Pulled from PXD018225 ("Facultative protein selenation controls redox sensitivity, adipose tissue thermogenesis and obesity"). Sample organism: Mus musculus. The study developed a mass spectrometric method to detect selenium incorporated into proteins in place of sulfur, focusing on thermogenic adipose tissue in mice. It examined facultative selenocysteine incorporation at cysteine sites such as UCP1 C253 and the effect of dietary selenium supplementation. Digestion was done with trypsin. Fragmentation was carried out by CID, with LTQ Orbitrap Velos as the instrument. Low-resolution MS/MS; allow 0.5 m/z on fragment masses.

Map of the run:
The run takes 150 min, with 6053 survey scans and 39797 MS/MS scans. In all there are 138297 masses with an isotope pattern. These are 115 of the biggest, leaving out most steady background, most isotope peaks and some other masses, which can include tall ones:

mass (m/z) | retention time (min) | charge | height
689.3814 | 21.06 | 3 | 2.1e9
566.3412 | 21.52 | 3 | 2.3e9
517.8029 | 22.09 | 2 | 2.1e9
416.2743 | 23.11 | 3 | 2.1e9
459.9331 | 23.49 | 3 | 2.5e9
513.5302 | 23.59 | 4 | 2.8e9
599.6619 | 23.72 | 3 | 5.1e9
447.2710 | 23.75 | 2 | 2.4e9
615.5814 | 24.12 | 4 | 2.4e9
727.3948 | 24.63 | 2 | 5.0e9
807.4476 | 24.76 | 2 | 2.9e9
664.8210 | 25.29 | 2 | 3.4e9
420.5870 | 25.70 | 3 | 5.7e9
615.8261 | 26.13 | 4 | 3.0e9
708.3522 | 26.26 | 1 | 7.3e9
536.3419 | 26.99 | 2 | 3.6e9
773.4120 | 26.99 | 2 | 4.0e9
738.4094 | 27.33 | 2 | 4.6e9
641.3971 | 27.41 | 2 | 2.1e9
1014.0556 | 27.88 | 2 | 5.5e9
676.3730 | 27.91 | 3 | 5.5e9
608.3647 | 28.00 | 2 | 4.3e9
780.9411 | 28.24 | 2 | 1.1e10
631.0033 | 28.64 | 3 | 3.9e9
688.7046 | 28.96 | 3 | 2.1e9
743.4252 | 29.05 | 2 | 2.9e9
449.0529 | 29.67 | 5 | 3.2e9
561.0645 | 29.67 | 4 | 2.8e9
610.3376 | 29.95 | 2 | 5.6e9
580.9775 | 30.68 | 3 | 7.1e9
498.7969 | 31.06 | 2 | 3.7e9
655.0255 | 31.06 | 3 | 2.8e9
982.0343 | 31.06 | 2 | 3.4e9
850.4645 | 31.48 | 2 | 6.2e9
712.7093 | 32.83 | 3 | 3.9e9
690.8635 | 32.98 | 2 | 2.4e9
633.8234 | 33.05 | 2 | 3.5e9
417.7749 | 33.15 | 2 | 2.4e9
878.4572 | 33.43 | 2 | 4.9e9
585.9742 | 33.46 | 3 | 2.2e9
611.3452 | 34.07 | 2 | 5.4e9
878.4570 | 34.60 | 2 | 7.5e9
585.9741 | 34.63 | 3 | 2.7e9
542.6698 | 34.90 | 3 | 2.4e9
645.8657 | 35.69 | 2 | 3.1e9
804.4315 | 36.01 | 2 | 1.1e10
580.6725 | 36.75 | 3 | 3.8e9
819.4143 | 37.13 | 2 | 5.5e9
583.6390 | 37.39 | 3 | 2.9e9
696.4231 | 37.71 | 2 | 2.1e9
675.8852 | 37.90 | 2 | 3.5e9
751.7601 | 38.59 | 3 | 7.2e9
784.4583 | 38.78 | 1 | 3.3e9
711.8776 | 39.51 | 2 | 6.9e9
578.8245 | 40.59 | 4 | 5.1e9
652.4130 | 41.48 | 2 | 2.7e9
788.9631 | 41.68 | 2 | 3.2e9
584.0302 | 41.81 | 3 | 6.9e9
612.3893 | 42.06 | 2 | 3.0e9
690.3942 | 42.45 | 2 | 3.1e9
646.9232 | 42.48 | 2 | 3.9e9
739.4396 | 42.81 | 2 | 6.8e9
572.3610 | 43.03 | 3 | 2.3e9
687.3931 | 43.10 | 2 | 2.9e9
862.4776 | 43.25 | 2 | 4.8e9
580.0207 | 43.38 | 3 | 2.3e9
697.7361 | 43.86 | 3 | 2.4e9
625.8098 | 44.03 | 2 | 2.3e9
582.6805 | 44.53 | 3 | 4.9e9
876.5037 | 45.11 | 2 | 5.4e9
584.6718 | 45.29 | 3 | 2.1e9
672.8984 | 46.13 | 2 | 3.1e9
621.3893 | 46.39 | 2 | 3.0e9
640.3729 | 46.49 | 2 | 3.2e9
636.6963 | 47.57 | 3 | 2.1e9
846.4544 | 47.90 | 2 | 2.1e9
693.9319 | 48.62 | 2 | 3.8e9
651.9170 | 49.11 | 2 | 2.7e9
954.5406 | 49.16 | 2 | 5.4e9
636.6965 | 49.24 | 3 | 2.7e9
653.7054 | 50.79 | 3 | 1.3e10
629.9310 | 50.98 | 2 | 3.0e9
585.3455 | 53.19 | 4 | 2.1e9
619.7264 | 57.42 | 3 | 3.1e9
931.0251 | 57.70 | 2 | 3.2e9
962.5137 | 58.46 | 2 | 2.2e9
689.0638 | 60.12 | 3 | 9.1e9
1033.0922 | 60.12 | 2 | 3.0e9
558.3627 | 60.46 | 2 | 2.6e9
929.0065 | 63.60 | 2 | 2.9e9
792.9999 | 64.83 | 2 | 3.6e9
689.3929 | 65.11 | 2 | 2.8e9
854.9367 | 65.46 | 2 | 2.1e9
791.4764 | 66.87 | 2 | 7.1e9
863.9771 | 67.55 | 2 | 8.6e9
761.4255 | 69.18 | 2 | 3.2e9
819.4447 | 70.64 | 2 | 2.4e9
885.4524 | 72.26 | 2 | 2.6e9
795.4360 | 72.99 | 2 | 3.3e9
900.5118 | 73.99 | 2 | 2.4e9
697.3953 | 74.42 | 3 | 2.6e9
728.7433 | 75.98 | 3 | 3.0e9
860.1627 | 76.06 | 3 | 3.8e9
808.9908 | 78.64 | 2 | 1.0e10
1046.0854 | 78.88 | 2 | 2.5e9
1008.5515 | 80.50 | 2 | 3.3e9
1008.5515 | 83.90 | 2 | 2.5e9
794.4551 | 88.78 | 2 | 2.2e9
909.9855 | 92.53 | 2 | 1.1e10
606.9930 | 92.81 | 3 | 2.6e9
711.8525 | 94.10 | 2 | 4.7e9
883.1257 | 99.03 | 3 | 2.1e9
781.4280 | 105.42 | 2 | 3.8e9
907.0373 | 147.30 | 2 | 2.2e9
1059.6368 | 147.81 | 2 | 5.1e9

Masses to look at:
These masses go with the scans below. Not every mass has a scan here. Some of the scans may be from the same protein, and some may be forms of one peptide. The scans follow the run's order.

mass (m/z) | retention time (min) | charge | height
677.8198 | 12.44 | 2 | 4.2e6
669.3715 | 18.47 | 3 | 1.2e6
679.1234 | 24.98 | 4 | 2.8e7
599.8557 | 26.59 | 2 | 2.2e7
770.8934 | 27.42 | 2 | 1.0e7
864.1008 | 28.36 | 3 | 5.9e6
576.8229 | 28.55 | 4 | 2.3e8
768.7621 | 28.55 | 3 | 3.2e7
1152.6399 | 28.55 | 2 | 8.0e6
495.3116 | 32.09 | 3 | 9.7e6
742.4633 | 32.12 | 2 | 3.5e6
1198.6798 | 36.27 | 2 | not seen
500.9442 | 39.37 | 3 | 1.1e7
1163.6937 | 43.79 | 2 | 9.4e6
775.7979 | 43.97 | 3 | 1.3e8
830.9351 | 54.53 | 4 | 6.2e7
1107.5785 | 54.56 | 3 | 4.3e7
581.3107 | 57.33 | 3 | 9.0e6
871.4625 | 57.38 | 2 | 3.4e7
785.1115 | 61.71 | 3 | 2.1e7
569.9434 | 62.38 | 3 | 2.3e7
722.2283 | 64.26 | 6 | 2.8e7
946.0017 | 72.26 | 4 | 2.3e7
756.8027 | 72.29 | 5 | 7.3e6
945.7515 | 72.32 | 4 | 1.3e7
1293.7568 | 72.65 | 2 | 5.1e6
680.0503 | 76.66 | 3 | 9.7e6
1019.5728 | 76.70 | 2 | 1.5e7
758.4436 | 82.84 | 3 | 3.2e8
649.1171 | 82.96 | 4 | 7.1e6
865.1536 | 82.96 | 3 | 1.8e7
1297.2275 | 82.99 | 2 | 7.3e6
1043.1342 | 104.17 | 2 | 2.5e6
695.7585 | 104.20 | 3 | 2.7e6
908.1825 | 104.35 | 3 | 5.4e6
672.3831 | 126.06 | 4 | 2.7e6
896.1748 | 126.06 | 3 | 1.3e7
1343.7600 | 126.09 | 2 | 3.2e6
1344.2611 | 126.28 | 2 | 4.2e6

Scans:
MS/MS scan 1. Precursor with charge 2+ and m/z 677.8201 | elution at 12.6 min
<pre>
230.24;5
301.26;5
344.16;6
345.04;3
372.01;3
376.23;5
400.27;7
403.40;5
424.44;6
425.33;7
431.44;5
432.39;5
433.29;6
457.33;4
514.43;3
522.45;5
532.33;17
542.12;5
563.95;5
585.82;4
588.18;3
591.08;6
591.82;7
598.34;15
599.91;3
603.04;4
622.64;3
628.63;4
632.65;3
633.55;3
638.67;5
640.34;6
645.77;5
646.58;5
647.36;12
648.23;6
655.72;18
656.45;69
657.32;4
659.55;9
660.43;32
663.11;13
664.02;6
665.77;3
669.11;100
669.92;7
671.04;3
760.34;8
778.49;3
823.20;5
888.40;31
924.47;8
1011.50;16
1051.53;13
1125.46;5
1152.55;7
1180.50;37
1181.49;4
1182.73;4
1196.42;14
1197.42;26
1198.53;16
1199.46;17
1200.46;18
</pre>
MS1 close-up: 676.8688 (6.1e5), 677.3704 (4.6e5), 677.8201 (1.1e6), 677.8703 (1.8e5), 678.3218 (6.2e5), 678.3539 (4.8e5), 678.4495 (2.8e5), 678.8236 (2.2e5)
What each peak is:
924.47	y(6)
1011.50	y(7)
344.16	b(1)
532.33	b(3)
760.34	b(4)
888.40	b(5)
1051.53	b(6)
1180.50	b(7)
514.43	b(3)-H2O
1152.55	a(7)
669.11	prec-H2O^2
1181.49	b(7) isotope
Possible sequences:
- (tmt)-NSTC(nem)QYER, very strong, 99%
Source protein: GRIP and coiled-coil domain-containing protein 2 (Gcc2, Q8CHG3)

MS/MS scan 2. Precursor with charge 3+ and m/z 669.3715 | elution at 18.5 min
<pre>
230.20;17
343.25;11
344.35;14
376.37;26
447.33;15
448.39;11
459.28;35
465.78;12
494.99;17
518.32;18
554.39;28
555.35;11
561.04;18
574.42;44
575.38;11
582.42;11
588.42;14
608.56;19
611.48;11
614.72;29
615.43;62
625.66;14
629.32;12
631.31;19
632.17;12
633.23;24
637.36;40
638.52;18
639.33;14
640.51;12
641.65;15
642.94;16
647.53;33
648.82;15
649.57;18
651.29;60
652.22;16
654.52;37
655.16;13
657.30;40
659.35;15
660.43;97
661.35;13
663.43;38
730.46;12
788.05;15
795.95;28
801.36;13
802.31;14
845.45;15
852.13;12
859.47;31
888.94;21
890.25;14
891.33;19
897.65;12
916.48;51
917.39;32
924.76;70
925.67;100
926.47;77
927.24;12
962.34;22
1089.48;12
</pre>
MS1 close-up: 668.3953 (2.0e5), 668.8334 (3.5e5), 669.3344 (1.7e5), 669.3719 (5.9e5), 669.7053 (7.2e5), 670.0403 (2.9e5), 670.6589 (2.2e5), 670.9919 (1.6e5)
What each peak is:
574.42	y(8)^2
795.95	y(12)^2
845.45	y(13)^2
631.31	b(4)
730.46	b(5)
859.47	b(6)
1089.48	b(8)
788.05	b(11)^2
852.13	b(12)^2
916.48	b(13)^2
459.28	y(10)^3 or y(6)^2
663.43	prec-H2O^3
Possible sequences:
- (tmt)-SVSQVETEGAK(tmt)QER, very strong, 99%
Source protein: GRIP and coiled-coil domain-containing protein 2 (Gcc2, Q8CHG3)

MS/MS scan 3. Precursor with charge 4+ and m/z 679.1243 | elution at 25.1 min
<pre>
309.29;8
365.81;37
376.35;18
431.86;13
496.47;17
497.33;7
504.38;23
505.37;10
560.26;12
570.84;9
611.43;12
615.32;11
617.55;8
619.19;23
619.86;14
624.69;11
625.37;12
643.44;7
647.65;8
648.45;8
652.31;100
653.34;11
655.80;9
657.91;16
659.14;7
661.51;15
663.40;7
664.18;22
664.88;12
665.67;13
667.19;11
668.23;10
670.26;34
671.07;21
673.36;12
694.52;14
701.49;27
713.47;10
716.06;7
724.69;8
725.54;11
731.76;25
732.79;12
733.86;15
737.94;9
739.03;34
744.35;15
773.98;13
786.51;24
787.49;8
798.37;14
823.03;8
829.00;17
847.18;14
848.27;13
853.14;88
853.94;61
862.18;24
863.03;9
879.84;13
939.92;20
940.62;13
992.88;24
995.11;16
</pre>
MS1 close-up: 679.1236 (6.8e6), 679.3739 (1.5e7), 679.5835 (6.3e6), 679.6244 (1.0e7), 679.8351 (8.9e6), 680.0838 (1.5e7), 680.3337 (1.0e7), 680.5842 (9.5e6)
What each peak is:
376.35	y(1)
365.81	y(4)^2
570.84	y(8)^2
862.18	y(12)^2
431.86	b(3)^2
496.47	b(4)^2
739.03	b(7)^2
713.47	y(4)-NH3
853.14	y(12)-H2O^2
Possible sequences:
- (tmt)-K(tmt)FQEQEC(nem)PPSPEPTRK(tmt), very strong, 99%
Source protein: Ras-related protein R-Ras2 (Rras2, P62071)

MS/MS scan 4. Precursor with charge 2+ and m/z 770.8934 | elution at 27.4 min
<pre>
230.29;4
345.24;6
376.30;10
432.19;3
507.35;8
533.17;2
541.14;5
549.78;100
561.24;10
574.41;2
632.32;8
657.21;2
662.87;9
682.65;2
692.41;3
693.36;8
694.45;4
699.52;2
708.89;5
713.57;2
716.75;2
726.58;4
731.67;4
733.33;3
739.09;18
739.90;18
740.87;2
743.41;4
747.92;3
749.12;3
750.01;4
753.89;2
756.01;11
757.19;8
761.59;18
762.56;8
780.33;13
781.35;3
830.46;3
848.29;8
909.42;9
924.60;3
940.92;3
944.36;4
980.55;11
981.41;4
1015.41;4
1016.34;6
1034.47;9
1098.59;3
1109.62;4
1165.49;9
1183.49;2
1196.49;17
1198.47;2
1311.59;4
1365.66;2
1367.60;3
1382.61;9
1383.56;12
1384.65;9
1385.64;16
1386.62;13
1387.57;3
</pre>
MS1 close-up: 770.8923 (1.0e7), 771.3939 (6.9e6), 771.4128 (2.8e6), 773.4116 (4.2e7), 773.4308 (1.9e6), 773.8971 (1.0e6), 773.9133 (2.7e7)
What each peak is:
376.30	y(1)
507.35	y(2)
693.36	y(3)
780.33	y(4)
909.42	y(5)
980.55	y(6)
1109.62	y(7)
1196.49	y(8)
345.24	b(1)
432.19	b(2)
561.24	b(3)
632.32	b(4)
848.29	b(6)
1034.47	b(7)
1165.49	b(8)
743.41	b(5)-H2O
830.46	b(6)-H2O
533.17	a(3)
733.33	a(5)
694.45	y(3) isotope
781.35	y(4) isotope
981.41	y(6) isotope
Possible sequences:
- (tmt)-DSEAESWMK(tmt), very strong, 99%
Source protein: Protein O-mannosyl-transferase TMTC3 (Tmtc3, Q8BRH0)

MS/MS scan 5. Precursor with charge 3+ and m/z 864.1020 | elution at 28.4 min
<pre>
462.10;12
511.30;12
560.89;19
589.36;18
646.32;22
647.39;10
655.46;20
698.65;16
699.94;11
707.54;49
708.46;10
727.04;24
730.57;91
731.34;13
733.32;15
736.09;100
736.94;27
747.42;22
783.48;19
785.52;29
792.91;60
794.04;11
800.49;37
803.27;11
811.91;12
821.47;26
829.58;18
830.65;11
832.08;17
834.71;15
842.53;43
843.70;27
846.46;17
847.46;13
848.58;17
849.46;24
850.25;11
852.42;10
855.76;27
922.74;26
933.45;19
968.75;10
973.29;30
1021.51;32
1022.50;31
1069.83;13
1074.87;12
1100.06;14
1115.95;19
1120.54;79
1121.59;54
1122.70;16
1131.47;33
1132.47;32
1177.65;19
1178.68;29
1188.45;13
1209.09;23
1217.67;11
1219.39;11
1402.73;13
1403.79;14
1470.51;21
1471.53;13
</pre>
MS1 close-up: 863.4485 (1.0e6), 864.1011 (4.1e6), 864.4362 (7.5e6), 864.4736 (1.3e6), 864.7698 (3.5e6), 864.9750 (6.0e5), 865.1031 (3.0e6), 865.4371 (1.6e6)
What each peak is:
589.36	y(5)
646.32	y(6)
747.42	y(7)
933.45	y(9)
1131.47	y(11)
1188.45	y(12)
707.54	y(14)^2
1470.51	y(15)
736.09	y(15)^2
785.52	y(16)^2
968.75	y(20)^2
655.46	b(5)
1021.51	b(9)
1120.54	b(10)
1177.65	b(11)
1402.73	b(13)
730.57	b(14)^2
829.58	b(16)^2
922.74	b(18)^2
973.29	b(19)^2
647.39	y(6) isotope
1121.59	b(10) isotope
1403.79	b(13) isotope
1471.53	y(15) isotope
Possible sequences:
- (tmt)-TGPP(ox)GPP(ox)GVVGPQGPTGETGPMGER, very weak, 35%
Source protein: Collagen alpha-1(V) chain (Col5a1, O88207), if the peptide is right

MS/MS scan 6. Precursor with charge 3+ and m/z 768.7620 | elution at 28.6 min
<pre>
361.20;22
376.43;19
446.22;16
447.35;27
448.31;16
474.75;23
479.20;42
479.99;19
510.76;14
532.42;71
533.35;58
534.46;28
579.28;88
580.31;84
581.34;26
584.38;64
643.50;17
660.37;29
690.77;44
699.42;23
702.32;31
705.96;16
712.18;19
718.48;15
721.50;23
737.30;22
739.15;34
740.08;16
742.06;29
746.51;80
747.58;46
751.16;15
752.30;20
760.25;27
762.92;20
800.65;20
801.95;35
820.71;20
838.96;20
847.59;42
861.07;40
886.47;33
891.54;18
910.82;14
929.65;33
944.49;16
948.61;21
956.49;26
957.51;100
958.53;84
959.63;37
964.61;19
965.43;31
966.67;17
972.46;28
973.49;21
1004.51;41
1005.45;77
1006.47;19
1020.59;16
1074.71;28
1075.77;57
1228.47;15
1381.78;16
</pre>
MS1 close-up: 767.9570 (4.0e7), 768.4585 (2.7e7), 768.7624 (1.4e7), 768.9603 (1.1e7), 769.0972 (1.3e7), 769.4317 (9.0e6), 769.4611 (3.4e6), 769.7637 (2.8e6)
What each peak is:
376.43	y(1)
447.35	y(2)
584.38	y(3)
721.50	y(4)
361.20	y(4)^2
891.54	y(6)
446.22	y(6)^2
948.61	y(7)
474.75	y(7)^2
510.76	y(8)^2
660.37	y(10)^2
801.95	y(13)^2
702.32	b(4)
886.47	b(6)
643.50	b(9)^2
861.07	b(14)^2
929.65	b(15)^2
965.43	b(16)^2
762.92	prec-H2O^3
Possible sequences:
- (tmt)-QQTDIAVNWAGGLHHAK(tmt), very strong, 99%
Source protein: Histone deacetylase 1 (Hdac1, O09106)

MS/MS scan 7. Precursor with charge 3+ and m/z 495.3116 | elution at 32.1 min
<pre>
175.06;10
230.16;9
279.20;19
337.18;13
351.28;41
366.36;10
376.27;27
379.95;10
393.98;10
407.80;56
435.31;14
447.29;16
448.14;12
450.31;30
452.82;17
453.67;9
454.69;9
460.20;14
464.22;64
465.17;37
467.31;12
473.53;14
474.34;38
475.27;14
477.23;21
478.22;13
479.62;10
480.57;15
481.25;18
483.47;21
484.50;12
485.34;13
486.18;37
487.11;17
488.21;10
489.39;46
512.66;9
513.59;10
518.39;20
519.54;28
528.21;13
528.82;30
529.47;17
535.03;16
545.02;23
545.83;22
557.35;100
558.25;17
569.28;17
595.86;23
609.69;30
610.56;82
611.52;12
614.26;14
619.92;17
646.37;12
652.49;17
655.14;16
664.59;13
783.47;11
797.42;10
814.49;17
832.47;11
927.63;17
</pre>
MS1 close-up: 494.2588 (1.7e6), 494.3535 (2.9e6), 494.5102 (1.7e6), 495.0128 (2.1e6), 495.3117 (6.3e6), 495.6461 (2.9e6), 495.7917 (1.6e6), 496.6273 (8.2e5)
What each peak is:
175.06	y(1)
460.20	y(4)
557.35	y(5)
279.20	y(5)^2
783.47	y(7)
351.28	b(4)^2
814.49	b(5)
407.80	b(5)^2
927.63	b(6)
464.22	b(6)^2
569.28	b(8)^2
619.92	b(9)^2
489.39	prec-H2O^3
558.25	y(5) isotope
Possible sequences:
- (tmt)-RSVELIPLTAR, very strong, 99%
Source protein: Ral GTPase-activating protein subunit alpha-2 (Ralgapa2, A3KGS3)

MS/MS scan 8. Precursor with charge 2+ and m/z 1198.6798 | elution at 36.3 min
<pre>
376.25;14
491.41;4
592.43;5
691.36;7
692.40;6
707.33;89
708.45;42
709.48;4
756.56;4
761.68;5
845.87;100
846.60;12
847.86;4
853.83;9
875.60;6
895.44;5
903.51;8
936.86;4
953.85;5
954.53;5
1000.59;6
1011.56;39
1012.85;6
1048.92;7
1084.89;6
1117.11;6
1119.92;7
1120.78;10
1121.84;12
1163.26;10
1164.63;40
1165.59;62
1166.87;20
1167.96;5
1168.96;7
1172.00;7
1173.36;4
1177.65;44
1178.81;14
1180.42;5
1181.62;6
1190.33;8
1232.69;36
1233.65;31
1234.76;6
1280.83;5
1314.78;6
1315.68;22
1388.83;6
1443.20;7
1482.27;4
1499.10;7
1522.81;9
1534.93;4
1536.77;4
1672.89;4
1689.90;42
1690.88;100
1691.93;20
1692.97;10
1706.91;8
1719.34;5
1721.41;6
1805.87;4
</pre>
What each peak is:
376.25	y(1)
491.41	y(2)
691.36	y(4)
1164.63	y(8)
761.68	y(9)^2
1689.90	y(11)
845.87	y(11)^2
903.51	y(12)^2
592.43	b(3)
707.33	b(4)
1232.69	b(7)
853.83	b(11)^2
1672.89	y(11)-NH3
708.45	b(4) isotope
1233.65	b(7) isotope
Possible sequences:
- (tmt)-AQYDPAK(tmt)PNYVSLDK(tmt), very strong, 99%
Source protein: Transcription termination factor 3, mitochondrial (Mterf3, Q8R3J4)

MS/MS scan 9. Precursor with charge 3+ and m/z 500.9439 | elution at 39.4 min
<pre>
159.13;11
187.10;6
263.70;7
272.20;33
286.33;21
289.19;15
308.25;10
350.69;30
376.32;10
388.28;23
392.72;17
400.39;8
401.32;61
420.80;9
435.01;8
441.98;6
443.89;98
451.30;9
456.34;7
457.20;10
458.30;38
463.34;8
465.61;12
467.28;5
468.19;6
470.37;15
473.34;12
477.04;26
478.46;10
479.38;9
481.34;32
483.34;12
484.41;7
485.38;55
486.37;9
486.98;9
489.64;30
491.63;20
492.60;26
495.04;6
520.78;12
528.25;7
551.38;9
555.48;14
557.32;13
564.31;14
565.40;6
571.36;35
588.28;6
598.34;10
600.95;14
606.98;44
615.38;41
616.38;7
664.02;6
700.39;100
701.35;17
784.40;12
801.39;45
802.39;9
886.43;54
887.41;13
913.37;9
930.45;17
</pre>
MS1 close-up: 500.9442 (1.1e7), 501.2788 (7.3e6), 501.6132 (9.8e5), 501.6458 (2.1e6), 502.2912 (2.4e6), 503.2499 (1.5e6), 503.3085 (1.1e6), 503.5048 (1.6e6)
What each peak is:
289.19	y(2)
388.28	y(3)
615.38	y(5)
308.25	y(5)^2
801.39	y(6)
401.32	y(6)^2
930.45	y(7)
458.30	b(2)
571.36	b(3)
700.39	b(4)
886.43	b(5)
443.89	b(5)^2
557.32	b(7)^2
606.98	b(8)^2
664.02	b(9)^2
272.20	y(2)-NH3
784.40	y(6)-NH3
495.04	prec-H2O^3
159.13	imm(W)
616.38	y(5) isotope
701.35	b(4) isotope
802.39	y(6) isotope
887.41	b(5) isotope
Possible sequences:
- (tmt)-NNIEWLNVNR, very strong, 99%
Source protein: Glutamyl aminopeptidase (Enpep, P16406)

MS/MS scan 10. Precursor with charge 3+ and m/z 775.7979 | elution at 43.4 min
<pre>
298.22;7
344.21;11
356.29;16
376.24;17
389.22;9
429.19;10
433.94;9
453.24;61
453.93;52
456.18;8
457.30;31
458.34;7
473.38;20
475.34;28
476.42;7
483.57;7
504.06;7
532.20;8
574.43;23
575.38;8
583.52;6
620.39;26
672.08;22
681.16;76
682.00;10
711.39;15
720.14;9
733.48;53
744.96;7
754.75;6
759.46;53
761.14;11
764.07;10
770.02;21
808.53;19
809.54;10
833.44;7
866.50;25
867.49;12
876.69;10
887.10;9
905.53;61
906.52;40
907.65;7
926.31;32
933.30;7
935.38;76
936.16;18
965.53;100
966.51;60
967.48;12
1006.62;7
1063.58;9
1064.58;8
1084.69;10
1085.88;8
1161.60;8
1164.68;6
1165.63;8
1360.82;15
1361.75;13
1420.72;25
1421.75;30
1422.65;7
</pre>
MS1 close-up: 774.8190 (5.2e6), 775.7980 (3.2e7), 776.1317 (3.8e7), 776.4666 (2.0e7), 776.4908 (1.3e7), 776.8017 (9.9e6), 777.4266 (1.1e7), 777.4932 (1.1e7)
What each peak is:
376.24	y(1)
475.34	y(2)
574.43	y(3)
711.39	y(4)
356.29	y(4)^2
808.53	y(5)
905.53	y(6)
453.24	y(6)^2
1006.62	y(7)
504.06	y(7)^2
1063.58	y(8)
1164.68	y(9)
1360.82	y(11)
681.16	y(11)^2
935.38	y(17)^2
344.21	b(1)
457.30	b(2)
866.50	b(7)
433.94	b(7)^2
965.53	b(8)
1161.60	b(10)
1420.72	b(13)
759.46	b(14)^2
876.69	b(16)^2
926.31	b(17)^2
672.08	y(11)-H2O^2
770.02	prec-H2O^3
476.42	y(2) isotope
575.38	y(3) isotope
809.54	y(5) isotope
867.49	b(7) isotope
906.52	y(6) isotope
966.51	b(8) isotope
1064.58	y(8) isotope
1361.75	y(11) isotope
Possible sequences:
- (tmt)-NLPPSGAVPVTGTPPHVVK(tmt), very strong, 99%
Source protein: Ras GTPase-activating protein-binding protein 1 (G3bp1, P97855)

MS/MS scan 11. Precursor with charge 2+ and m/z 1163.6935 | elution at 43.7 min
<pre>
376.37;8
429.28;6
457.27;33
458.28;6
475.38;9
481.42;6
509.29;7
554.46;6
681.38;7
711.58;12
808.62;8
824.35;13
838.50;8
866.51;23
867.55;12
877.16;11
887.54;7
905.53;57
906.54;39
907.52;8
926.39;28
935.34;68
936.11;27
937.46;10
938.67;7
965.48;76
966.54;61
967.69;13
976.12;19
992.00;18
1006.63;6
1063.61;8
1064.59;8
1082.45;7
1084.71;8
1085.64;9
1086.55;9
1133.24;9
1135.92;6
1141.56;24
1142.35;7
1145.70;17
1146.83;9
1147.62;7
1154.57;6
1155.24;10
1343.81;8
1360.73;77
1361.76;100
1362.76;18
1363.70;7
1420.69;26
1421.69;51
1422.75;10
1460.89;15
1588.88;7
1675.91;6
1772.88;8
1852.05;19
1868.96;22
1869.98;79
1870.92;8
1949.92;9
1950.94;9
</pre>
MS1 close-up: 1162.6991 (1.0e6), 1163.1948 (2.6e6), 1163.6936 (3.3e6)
What each peak is:
376.37	y(1)
475.38	y(2)
711.58	y(4)
808.62	y(5)
905.53	y(6)
1006.63	y(7)
1063.61	y(8)
1360.73	y(11)
681.38	y(11)^2
1868.96	y(17)
935.34	y(17)^2
992.00	y(18)^2
457.27	b(2)
554.46	b(3)
866.51	b(7)
965.48	b(8)
1420.69	b(13)
1949.92	b(18)
887.54	y(6)-H2O
1343.81	y(11)-NH3
1852.05	y(17)-NH3
429.28	a(2)
838.50	a(7)
937.46	a(8)
867.55	b(7) isotope
906.54	y(6) isotope
1950.94	b(18) isotope
Possible sequences:
- (tmt)-NLPPSGAVPVTGTPPHVVK(tmt) picked at isotope +1, strong, 95%
Source protein: Ras GTPase-activating protein-binding protein 1 (G3bp1, P97855)

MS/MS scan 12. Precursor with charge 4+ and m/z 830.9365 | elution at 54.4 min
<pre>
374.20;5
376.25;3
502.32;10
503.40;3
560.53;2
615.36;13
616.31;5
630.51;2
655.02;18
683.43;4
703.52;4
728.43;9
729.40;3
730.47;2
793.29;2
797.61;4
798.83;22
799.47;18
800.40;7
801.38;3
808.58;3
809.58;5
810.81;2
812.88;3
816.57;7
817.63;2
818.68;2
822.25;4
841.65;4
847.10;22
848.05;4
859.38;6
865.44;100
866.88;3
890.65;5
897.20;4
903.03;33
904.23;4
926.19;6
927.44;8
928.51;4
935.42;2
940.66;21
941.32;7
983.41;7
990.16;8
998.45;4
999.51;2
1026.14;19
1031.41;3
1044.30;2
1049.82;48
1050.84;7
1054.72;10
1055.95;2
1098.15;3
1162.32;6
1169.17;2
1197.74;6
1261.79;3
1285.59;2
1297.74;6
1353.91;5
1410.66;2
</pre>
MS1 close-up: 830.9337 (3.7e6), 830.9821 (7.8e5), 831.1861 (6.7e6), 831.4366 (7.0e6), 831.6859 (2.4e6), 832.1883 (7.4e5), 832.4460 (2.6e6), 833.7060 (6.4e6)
What each peak is:
374.20	y(3)
502.32	y(4)
615.36	y(5)
728.43	y(6)
799.47	y(7)
927.44	y(8)
935.42	b(9)
847.10	b(14)^2
890.65	b(15)^2
926.19	b(16)^2
990.16	b(17)^2
1054.72	b(18)^2
1098.15	b(19)^2
1197.74	b(21)^2
1261.79	b(22)^2
1353.91	b(24)^2
503.40	y(4) isotope
616.31	y(5) isotope
729.40	y(6) isotope
800.40	y(7) isotope
928.51	y(8) isotope
Possible sequences:
- (tmt)-FGGGGDAGSK(tmt)GPM(ox)VSAQESQAQAILQQAR, very strong, 99%
Source protein: Collagen alpha-1(V) chain (Col5a1, O88207)

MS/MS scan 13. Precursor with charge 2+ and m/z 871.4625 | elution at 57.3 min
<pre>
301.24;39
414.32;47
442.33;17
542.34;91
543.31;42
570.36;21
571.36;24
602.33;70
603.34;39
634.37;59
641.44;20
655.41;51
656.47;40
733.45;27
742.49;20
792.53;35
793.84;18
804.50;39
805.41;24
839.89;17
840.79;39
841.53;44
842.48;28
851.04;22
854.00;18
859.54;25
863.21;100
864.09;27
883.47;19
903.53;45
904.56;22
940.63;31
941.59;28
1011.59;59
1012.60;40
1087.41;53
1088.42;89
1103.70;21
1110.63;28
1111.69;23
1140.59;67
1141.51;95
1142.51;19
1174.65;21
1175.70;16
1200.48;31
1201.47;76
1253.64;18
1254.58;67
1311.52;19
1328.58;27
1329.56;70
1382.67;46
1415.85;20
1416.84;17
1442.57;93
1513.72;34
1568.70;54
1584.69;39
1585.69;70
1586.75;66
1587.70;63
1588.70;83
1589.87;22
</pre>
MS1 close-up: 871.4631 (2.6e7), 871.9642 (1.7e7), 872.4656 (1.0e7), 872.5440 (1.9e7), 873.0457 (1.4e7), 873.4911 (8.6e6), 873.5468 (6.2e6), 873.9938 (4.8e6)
What each peak is:
602.33	y(5)
859.54	y(7)
1087.41	y(8)
1200.48	y(9)
1328.58	y(10)
301.24	b(1)
414.32	b(2)
542.34	b(3)
655.41	b(4)
883.47	b(5)
1011.59	b(6)
1140.59	b(7)
1253.64	b(8)
1311.52	y(10)-NH3
543.31	b(3) isotope
1012.60	b(6) isotope
Possible sequences:
- (tmt)-ALQIC(nem)QEIQGER, very strong, 99%
Source protein: Tetratricopeptide repeat protein 19, mitochondrial (Ttc19, Q8CC21)

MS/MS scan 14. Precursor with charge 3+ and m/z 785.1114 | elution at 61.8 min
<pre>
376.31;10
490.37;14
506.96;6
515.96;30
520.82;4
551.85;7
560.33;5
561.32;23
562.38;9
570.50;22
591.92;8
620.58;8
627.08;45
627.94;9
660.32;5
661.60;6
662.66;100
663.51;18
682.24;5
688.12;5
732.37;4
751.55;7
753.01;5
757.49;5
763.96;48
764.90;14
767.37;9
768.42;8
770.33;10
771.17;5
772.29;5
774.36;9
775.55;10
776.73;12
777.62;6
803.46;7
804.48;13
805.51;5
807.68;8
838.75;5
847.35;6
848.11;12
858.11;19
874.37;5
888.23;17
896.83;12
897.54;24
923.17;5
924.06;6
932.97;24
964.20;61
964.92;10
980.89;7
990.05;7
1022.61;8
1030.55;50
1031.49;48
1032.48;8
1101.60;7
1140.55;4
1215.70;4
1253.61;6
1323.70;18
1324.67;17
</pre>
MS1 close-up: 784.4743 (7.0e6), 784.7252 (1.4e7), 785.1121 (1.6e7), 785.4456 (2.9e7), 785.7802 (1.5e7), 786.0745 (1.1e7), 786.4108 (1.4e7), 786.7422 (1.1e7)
What each peak is:
376.31	y(1)
490.37	y(2)
561.32	y(3)
660.32	y(4)
804.48	y(6)
1030.55	y(8)
515.96	y(8)^2
1101.60	y(9)
520.82	b(6)^2
570.50	b(7)^2
627.08	b(8)^2
1323.70	b(9)
662.66	b(9)^2
775.55	b(11)^2
847.35	b(13)^2
896.83	b(14)^2
932.97	b(15)^2
774.36	b(4)-H2O
1022.61	b(6)-H2O
562.38	y(3) isotope
805.51	y(6) isotope
1324.67	b(9) isotope
Possible sequences:
- (tmt)-RFMQTFVLAPEGSVANK(tmt), very strong, 99%
Source protein: Ras GTPase-activating protein-binding protein 1 (G3bp1, P97855)

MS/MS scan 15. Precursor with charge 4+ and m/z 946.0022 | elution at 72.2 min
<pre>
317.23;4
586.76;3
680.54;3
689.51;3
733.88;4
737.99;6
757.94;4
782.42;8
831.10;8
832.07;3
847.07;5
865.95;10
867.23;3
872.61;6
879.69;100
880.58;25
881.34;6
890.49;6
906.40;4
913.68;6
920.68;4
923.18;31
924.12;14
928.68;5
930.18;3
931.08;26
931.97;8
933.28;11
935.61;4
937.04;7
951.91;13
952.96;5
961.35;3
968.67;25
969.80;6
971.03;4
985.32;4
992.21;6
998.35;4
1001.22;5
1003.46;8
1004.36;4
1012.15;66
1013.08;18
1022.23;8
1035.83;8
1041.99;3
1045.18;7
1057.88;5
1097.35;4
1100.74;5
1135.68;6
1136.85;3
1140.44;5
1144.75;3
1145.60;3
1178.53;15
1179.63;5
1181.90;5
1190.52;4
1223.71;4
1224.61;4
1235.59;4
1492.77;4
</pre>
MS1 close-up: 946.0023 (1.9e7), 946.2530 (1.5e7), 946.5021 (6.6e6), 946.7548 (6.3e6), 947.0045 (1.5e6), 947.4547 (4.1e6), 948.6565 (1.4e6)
What each peak is:
928.68	y(6)
1223.71	y(9)
831.10	y(14)^2
879.69	y(15)^2
923.18	y(16)^2
951.91	y(17)^2
1001.22	y(18)^2
1144.75	y(21)^2
317.23	b(1)
689.51	b(5)
935.61	b(7)
1022.23	b(8)
1178.53	b(10)
1235.59	b(11)
1492.77	b(14)
890.49	b(17)^2
968.67	b(19)^2
1012.15	b(20)^2
1035.83	y(19)-H2O^2
931.08	b(18)-H2O^2
1179.63	b(10) isotope
1224.61	y(9) isotope
Possible sequences:
- (tmt)-SPGAFDMSGVGGSLAESVGSPPPAATPTPTPPTRK(tmt) picked at isotope +1, strong, 90%
Source protein: Epsin-1 (Epn1, Q80VP1)

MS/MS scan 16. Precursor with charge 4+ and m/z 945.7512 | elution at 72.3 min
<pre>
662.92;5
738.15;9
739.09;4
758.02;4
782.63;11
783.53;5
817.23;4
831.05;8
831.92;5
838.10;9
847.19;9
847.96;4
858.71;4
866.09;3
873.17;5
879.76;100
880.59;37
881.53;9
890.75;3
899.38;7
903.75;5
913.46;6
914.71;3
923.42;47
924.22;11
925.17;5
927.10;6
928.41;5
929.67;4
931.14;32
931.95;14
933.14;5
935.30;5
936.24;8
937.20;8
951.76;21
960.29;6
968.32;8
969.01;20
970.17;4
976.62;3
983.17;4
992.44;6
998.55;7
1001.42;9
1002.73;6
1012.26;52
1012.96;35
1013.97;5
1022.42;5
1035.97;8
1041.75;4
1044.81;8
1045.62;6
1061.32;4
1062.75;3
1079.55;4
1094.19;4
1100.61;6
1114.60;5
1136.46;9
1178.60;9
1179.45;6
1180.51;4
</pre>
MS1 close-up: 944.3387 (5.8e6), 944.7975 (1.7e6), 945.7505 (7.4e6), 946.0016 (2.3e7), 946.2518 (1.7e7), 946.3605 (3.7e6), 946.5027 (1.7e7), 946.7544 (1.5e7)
What each peak is:
831.05	y(14)^2
879.76	y(15)^2
923.42	y(16)^2
951.76	y(17)^2
1001.42	y(18)^2
1044.81	y(19)^2
1022.42	b(8)
1079.55	b(9)
1178.60	b(10)
968.32	b(19)^2
1012.26	b(20)^2
931.14	b(18)-H2O^2
782.63	y(13)^2 or b(15)^2
1179.45	b(10) isotope
Possible sequences:
- (tmt)-SPGAFDMSGVGGSLAESVGSPPPAATPTPTPPTRK(tmt), strong, 90%
Source protein: Epsin-1 (Epn1, Q80VP1)

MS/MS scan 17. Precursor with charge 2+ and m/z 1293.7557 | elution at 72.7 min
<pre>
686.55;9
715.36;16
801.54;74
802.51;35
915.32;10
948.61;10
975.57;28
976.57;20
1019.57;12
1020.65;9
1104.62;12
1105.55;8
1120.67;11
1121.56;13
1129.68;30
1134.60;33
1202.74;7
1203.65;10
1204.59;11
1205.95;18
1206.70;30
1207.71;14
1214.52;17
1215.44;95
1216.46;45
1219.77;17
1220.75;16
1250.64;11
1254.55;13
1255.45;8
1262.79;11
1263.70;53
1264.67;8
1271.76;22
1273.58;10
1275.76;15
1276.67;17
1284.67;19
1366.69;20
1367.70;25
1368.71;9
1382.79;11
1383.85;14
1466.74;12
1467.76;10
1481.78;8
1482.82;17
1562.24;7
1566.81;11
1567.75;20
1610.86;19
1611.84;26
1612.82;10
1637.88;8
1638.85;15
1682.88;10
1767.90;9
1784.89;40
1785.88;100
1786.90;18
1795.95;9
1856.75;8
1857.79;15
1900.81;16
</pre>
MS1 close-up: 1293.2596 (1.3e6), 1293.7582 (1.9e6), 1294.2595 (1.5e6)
What each peak is:
975.57	y(7)
1104.62	y(8)
1203.65	y(9)
1366.69	y(10)
1566.81	y(12)
1637.88	y(13)
1784.89	y(14)
686.55	b(2)
801.54	b(3)
948.61	b(4)
1019.57	b(5)
1120.67	b(6)
1219.77	b(7)
1382.79	b(8)
1481.78	b(9)
1610.86	b(10)
1134.60	b(14)^2
1767.90	y(14)-NH3
1202.74	b(7)-NH3
802.51	b(3) isotope
976.57	y(7) isotope
1020.65	b(5) isotope
1105.55	y(8) isotope
1220.75	b(7) isotope
Possible sequences:
- (tmt)-VK(tmt)DFATVYVEAIK(tmt)DSGR picked at isotope +1, very strong, 99%
Source protein: Apolipoprotein A-I (APOA1, P15497, Bos taurus), a common contaminant

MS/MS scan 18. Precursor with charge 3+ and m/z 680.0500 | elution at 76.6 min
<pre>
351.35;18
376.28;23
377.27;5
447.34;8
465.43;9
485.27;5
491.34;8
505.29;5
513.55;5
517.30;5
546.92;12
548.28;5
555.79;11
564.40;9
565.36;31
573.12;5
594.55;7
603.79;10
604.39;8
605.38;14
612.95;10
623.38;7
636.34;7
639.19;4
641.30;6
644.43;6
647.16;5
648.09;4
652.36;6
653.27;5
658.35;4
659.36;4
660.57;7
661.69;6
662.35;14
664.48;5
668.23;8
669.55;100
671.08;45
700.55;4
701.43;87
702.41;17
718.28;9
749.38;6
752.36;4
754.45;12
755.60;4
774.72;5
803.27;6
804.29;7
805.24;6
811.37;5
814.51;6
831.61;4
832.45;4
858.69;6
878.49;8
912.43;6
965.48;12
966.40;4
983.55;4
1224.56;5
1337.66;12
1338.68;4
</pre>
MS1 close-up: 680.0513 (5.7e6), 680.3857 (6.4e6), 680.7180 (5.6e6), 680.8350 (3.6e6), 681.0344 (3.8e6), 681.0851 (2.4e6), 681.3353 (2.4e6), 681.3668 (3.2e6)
What each peak is:
376.28	y(1)
491.34	y(2)
604.39	y(3)
701.43	y(4)
351.35	y(4)^2
814.51	y(5)
749.38	b(5)
878.49	b(6)
505.29	b(7)^2
555.79	b(8)^2
1224.56	b(9)
612.95	b(9)^2
1337.66	b(10)
669.55	b(10)^2
718.28	b(11)^2
546.92	b(8)-H2O^2
603.79	b(9)-H2O^2
565.36	a(3)
377.27	y(1) isotope
702.41	y(4) isotope
1338.68	b(10) isotope
Possible sequences:
- (tmt)-TVYGVEMTNLPLDK(tmt), very strong, 99%
Source protein: Ral GTPase-activating protein subunit alpha-2 (Ralgapa2, A3KGS3)

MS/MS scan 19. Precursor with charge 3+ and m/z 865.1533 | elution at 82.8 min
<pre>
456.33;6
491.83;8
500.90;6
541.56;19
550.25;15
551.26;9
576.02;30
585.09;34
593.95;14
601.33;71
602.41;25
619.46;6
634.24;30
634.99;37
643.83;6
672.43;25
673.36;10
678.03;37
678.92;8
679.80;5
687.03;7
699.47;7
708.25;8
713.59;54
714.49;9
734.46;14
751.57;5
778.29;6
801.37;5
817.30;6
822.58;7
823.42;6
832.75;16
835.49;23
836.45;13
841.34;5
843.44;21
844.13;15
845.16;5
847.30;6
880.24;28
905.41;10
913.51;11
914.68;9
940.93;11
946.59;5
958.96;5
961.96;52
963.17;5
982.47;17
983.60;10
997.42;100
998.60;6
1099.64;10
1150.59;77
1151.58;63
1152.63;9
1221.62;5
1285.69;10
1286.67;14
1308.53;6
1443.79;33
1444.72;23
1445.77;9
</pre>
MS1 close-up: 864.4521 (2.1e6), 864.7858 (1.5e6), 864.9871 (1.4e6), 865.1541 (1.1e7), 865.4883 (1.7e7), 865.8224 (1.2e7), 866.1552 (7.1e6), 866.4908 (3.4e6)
What each peak is:
601.33	y(3)
672.43	y(4)
835.49	y(5)
1150.59	y(8)
576.02	y(8)^2
1221.62	y(9)
913.51	b(9)
500.90	b(10)^2
1099.64	b(11)
550.25	b(11)^2
593.95	b(12)^2
1285.69	b(13)
643.83	b(13)^2
687.03	b(14)^2
1443.79	b(15)
880.24	b(18)^2
961.96	b(19)^2
997.42	b(20)^2
585.09	b(12)-H2O^2
634.24	b(13)-H2O^2
678.03	b(14)-H2O^2
713.59	b(15)-H2O^2
982.47	y(6) or b(10)-H2O
602.41	y(3) isotope
673.36	y(4) isotope
836.45	y(5) isotope
1151.58	y(8) isotope
1444.72	b(15) isotope
Possible sequences:
- (ac)-AAPRPPPAISVSVSAPAFYAPQK(tmt), very strong, 99%
Source protein: Zyxin (Zyx, Q62523)

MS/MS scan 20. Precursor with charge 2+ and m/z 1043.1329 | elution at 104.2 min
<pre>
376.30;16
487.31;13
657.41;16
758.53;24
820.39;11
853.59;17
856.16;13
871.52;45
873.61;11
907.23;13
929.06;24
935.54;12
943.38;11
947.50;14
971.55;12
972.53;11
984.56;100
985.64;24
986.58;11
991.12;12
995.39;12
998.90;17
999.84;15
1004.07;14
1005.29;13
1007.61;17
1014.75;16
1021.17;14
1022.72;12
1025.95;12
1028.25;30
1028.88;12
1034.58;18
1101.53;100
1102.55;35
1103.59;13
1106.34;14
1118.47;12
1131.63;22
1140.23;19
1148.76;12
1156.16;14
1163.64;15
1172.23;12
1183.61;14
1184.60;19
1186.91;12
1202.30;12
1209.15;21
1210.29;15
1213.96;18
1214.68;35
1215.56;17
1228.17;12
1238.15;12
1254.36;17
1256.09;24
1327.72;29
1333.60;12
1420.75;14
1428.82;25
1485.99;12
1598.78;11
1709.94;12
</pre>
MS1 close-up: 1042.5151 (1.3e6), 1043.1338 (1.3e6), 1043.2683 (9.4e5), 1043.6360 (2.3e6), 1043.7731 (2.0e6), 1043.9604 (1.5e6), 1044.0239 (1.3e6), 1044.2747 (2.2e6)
What each peak is:
376.30	y(1)
873.61	y(6)
1101.53	y(8)
1214.68	y(9)
1327.72	y(10)
1428.82	y(11)
487.31	b(3)
657.41	b(5)
758.53	b(6)
871.52	b(7)
984.56	b(8)
1709.94	b(15)
853.59	b(7)-H2O
985.64	b(8) isotope
1102.55	y(8) isotope
1215.56	y(9) isotope
Possible sequences:
- (tmt)-SGLGITIIPMNVANVK(tmt), very strong, 99%
Source protein: Arf-GAP with Rho-GAP domain, ANK repeat and PH domain-containing protein 2 (Arap2, Q8BZ05)

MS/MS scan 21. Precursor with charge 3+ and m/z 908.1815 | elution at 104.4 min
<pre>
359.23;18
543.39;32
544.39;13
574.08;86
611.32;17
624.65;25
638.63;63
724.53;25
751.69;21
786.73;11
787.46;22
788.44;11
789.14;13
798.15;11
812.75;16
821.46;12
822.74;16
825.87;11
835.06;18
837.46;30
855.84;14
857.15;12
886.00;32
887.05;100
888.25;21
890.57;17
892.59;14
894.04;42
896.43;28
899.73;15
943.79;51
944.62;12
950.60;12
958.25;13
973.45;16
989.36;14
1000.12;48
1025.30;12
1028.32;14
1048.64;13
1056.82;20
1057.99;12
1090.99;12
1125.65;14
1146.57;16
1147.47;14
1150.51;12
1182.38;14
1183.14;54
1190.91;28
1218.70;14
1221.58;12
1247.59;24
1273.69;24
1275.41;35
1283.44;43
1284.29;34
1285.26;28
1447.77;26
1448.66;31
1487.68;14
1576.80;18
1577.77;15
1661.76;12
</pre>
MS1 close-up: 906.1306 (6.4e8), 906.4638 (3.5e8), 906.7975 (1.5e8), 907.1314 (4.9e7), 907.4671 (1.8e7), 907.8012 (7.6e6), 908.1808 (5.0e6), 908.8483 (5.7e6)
What each peak is:
359.23	y(3)
611.32	y(5)
837.46	y(7)
950.60	y(8)
1150.51	y(10)
1221.58	y(11)
1447.77	y(13)
1576.80	y(14)
789.14	y(14)^2
1025.30	y(16)^2
1090.99	y(17)^2
1190.91	y(19)^2
543.39	b(3)
574.08	b(6)^2
638.63	b(7)^2
751.69	b(9)^2
822.74	b(11)^2
887.05	b(12)^2
943.79	b(13)^2
1000.12	b(14)^2
1056.82	b(15)^2
1183.14	b(17)^2
812.75	b(18)^3
724.53	y(13)^2 or y(6)
544.39	b(3) isotope
1577.77	y(14) isotope
Possible sequences:
- (tmt)-LSIMK(tmt)DEPEAAELILHDALR, very strong, 99%
Source protein: Tetratricopeptide repeat protein 19, mitochondrial (Ttc19, Q8CC21)

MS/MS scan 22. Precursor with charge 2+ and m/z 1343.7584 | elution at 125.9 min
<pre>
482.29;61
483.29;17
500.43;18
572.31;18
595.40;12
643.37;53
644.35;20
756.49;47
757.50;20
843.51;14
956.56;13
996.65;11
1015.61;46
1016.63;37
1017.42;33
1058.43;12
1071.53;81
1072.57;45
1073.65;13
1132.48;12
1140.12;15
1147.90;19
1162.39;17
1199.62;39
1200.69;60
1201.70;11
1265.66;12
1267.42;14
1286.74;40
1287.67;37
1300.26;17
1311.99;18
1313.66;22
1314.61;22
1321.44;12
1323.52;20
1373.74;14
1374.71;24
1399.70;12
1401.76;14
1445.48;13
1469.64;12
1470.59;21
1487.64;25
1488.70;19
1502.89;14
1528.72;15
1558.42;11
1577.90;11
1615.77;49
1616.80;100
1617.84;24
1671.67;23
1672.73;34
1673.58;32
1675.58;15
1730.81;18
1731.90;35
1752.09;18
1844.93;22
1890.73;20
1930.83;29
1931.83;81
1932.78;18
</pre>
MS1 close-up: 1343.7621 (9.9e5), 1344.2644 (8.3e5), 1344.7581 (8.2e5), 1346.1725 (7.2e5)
What each peak is:
482.29	y(4)
595.40	y(5)
1015.61	y(9)
1199.62	y(11)
1286.74	y(12)
1373.74	y(13)
1615.77	y(15)
1730.81	y(16)
1930.83	y(18)
1058.43	y(20)^2
572.31	b(3)
643.37	b(4)
756.49	b(5)
843.51	b(6)
956.56	b(7)
1071.53	b(8)
1313.66	b(10)
1487.64	b(12)
1671.67	b(14)
1469.64	b(12)-H2O
1470.59	b(12)-NH3
483.29	y(4) isotope
644.35	b(4) isotope
757.50	b(5) isotope
1016.63	y(9) isotope
1072.57	b(8) isotope
1287.67	y(12) isotope
1314.61	b(10) isotope
1488.70	b(12) isotope
Possible sequences:
- (tmt)-DNLAISLDNQSSPSPPLLIPPLR, very strong, 99%
Source protein: Ral GTPase-activating protein subunit alpha-2 (Ralgapa2, A3KGS3)

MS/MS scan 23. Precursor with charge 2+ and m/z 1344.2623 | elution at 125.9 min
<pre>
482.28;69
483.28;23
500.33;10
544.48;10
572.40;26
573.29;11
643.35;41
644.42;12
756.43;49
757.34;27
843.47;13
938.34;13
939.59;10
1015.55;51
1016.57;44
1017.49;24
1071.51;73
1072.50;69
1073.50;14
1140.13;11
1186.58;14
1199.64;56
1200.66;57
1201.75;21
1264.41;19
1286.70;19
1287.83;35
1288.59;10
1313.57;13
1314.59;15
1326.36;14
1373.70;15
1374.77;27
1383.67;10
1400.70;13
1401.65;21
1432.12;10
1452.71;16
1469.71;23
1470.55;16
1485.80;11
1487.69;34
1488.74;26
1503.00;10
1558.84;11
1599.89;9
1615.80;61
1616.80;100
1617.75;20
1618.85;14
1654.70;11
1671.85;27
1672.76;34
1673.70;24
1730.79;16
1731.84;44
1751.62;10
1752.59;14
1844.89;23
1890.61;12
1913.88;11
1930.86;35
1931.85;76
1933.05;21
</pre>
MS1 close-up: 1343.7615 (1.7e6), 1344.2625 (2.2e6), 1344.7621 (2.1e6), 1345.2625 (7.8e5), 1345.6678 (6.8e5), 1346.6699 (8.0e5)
What each peak is:
482.28	y(4)
1015.55	y(9)
1199.64	y(11)
1286.70	y(12)
1373.70	y(13)
1615.80	y(15)
1730.79	y(16)
1930.86	y(18)
572.40	b(3)
643.35	b(4)
756.43	b(5)
843.47	b(6)
1071.51	b(8)
1313.57	b(10)
1400.70	b(11)
1487.69	b(12)
1671.85	b(14)
1913.88	y(18)-NH3
938.34	b(7)-H2O
1383.67	b(11)-NH3
1469.71	b(12)-H2O
1654.70	b(14)-NH3
483.28	y(4) isotope
573.29	b(3) isotope
644.42	b(4) isotope
757.34	b(5) isotope
1470.55	b(12)-H2O isotope
1488.74	b(12) isotope
1672.76	b(14) isotope
Possible sequences:
- (tmt)-DNLAISLDNQSSPSPPLLIPPLR picked at isotope +1, strong, 90%
- (tmt)-DNLAISLDN(deam)QSSPSPPLLIPPLR, very weak, 5%
The extra dalton could be deamidation or an isotope peak.
Source protein: Ral GTPase-activating protein subunit alpha-2 (Ralgapa2, A3KGS3)

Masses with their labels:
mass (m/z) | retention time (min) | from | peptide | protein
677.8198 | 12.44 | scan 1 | (tmt)-NSTC(nem)QYER | Gcc2
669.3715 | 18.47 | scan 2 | (tmt)-SVSQVETEGAK(tmt)QER | Gcc2
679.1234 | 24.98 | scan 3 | (tmt)-K(tmt)FQEQEC(nem)PPSPEPTRK(tmt) | Rras2
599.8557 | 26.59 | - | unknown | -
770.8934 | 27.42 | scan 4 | (tmt)-DSEAESWMK(tmt) | Tmtc3
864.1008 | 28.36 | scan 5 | (tmt)-TGPP(ox)GPP(ox)GVVGPQGPTGETGPMGER (only a guess) | Col5a1, if the peptide is right
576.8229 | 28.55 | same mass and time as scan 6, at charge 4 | (tmt)-QQTDIAVNWAGGLHHAK(tmt) | Hdac1
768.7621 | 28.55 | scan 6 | (tmt)-QQTDIAVNWAGGLHHAK(tmt) | Hdac1
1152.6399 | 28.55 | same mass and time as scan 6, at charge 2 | (tmt)-QQTDIAVNWAGGLHHAK(tmt) | Hdac1
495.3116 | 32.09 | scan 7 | (tmt)-RSVELIPLTAR | Ralgapa2
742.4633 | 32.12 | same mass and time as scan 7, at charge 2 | (tmt)-RSVELIPLTAR | Ralgapa2
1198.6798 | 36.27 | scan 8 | (tmt)-AQYDPAK(tmt)PNYVSLDK(tmt) | Mterf3
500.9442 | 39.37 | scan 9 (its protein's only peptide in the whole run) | (tmt)-NNIEWLNVNR | Enpep (rests on one peptide)
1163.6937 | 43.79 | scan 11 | (tmt)-NLPPSGAVPVTGTPPHVVK(tmt) picked at isotope +1 | G3bp1
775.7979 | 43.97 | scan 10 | (tmt)-NLPPSGAVPVTGTPPHVVK(tmt) | G3bp1
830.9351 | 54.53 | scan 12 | (tmt)-FGGGGDAGSK(tmt)GPM(ox)VSAQESQAQAILQQAR | Col5a1
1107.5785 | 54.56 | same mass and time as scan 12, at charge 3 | (tmt)-FGGGGDAGSK(tmt)GPM(ox)VSAQESQAQAILQQAR | Col5a1
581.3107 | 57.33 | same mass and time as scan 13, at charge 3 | (tmt)-ALQIC(nem)QEIQGER | Ttc19
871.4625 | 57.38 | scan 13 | (tmt)-ALQIC(nem)QEIQGER | Ttc19
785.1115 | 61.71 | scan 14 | (tmt)-RFMQTFVLAPEGSVANK(tmt) | G3bp1
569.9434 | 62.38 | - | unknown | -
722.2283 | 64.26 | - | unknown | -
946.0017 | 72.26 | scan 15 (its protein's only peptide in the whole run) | (tmt)-SPGAFDMSGVGGSLAESVGSPPPAATPTPTPPTRK(tmt) picked at isotope +1 | Epn1 (rests on one peptide)
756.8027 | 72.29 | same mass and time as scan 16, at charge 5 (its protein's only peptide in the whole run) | (tmt)-SPGAFDMSGVGGSLAESVGSPPPAATPTPTPPTRK(tmt) | Epn1 (rests on one peptide)
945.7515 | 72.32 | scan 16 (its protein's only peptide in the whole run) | (tmt)-SPGAFDMSGVGGSLAESVGSPPPAATPTPTPPTRK(tmt) | Epn1 (rests on one peptide)
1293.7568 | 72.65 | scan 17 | (tmt)-VK(tmt)DFATVYVEAIK(tmt)DSGR picked at isotope +1 | APOA1 of Bos taurus, a contaminant
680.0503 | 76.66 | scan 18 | (tmt)-TVYGVEMTNLPLDK(tmt) | Ralgapa2
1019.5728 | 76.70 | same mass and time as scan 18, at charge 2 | (tmt)-TVYGVEMTNLPLDK(tmt) | Ralgapa2
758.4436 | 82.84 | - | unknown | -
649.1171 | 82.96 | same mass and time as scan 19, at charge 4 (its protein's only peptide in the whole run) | (ac)-AAPRPPPAISVSVSAPAFYAPQK(tmt) | Zyx (rests on one peptide)
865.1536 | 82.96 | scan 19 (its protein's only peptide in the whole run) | (ac)-AAPRPPPAISVSVSAPAFYAPQK(tmt) | Zyx (rests on one peptide)
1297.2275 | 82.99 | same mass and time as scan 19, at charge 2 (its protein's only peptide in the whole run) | (ac)-AAPRPPPAISVSVSAPAFYAPQK(tmt) | Zyx (rests on one peptide)
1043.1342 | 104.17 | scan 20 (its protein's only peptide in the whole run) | (tmt)-SGLGITIIPMNVANVK(tmt) | Arap2 (rests on one peptide)
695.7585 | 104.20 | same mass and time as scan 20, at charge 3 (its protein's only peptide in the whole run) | (tmt)-SGLGITIIPMNVANVK(tmt) | Arap2 (rests on one peptide)
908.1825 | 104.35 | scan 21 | (tmt)-LSIMK(tmt)DEPEAAELILHDALR | Ttc19
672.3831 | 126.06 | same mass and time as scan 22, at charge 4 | (tmt)-DNLAISLDNQSSPSPPLLIPPLR | Ralgapa2
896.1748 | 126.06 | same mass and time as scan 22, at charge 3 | (tmt)-DNLAISLDNQSSPSPPLLIPPLR | Ralgapa2
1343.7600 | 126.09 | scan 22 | (tmt)-DNLAISLDNQSSPSPPLLIPPLR | Ralgapa2
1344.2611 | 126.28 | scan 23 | (tmt)-DNLAISLDNQSSPSPPLLIPPLR picked at isotope +1 | Ralgapa2

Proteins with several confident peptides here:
- Scans 1 and 2: 2 peptides of GRIP and coiled-coil domain-containing protein 2 (Gcc2, Q8CHG3). These scans cover residues 1048-1055 and 1330-1343 of its 1680 residues.
- Scans 7, 18, 22 and 23: 3 peptides of Ral GTPase-activating protein subunit alpha-2 (Ralgapa2, A3KGS3). These scans cover residues 654-667, 969-991 and 1365-1375 of its 1872 residues.
- Scans 10, 11 and 14: 2 peptides of Ras GTPase-activating protein-binding protein 1 (G3bp1, P97855). These scans cover residues 107-123 and 256-274 of its 465 residues.
- Scans 13 and 21: 2 peptides of Tetratricopeptide repeat protein 19, mitochondrial (Ttc19, Q8CC21). These scans cover residues 96-115 and 253-264 of its 365 residues.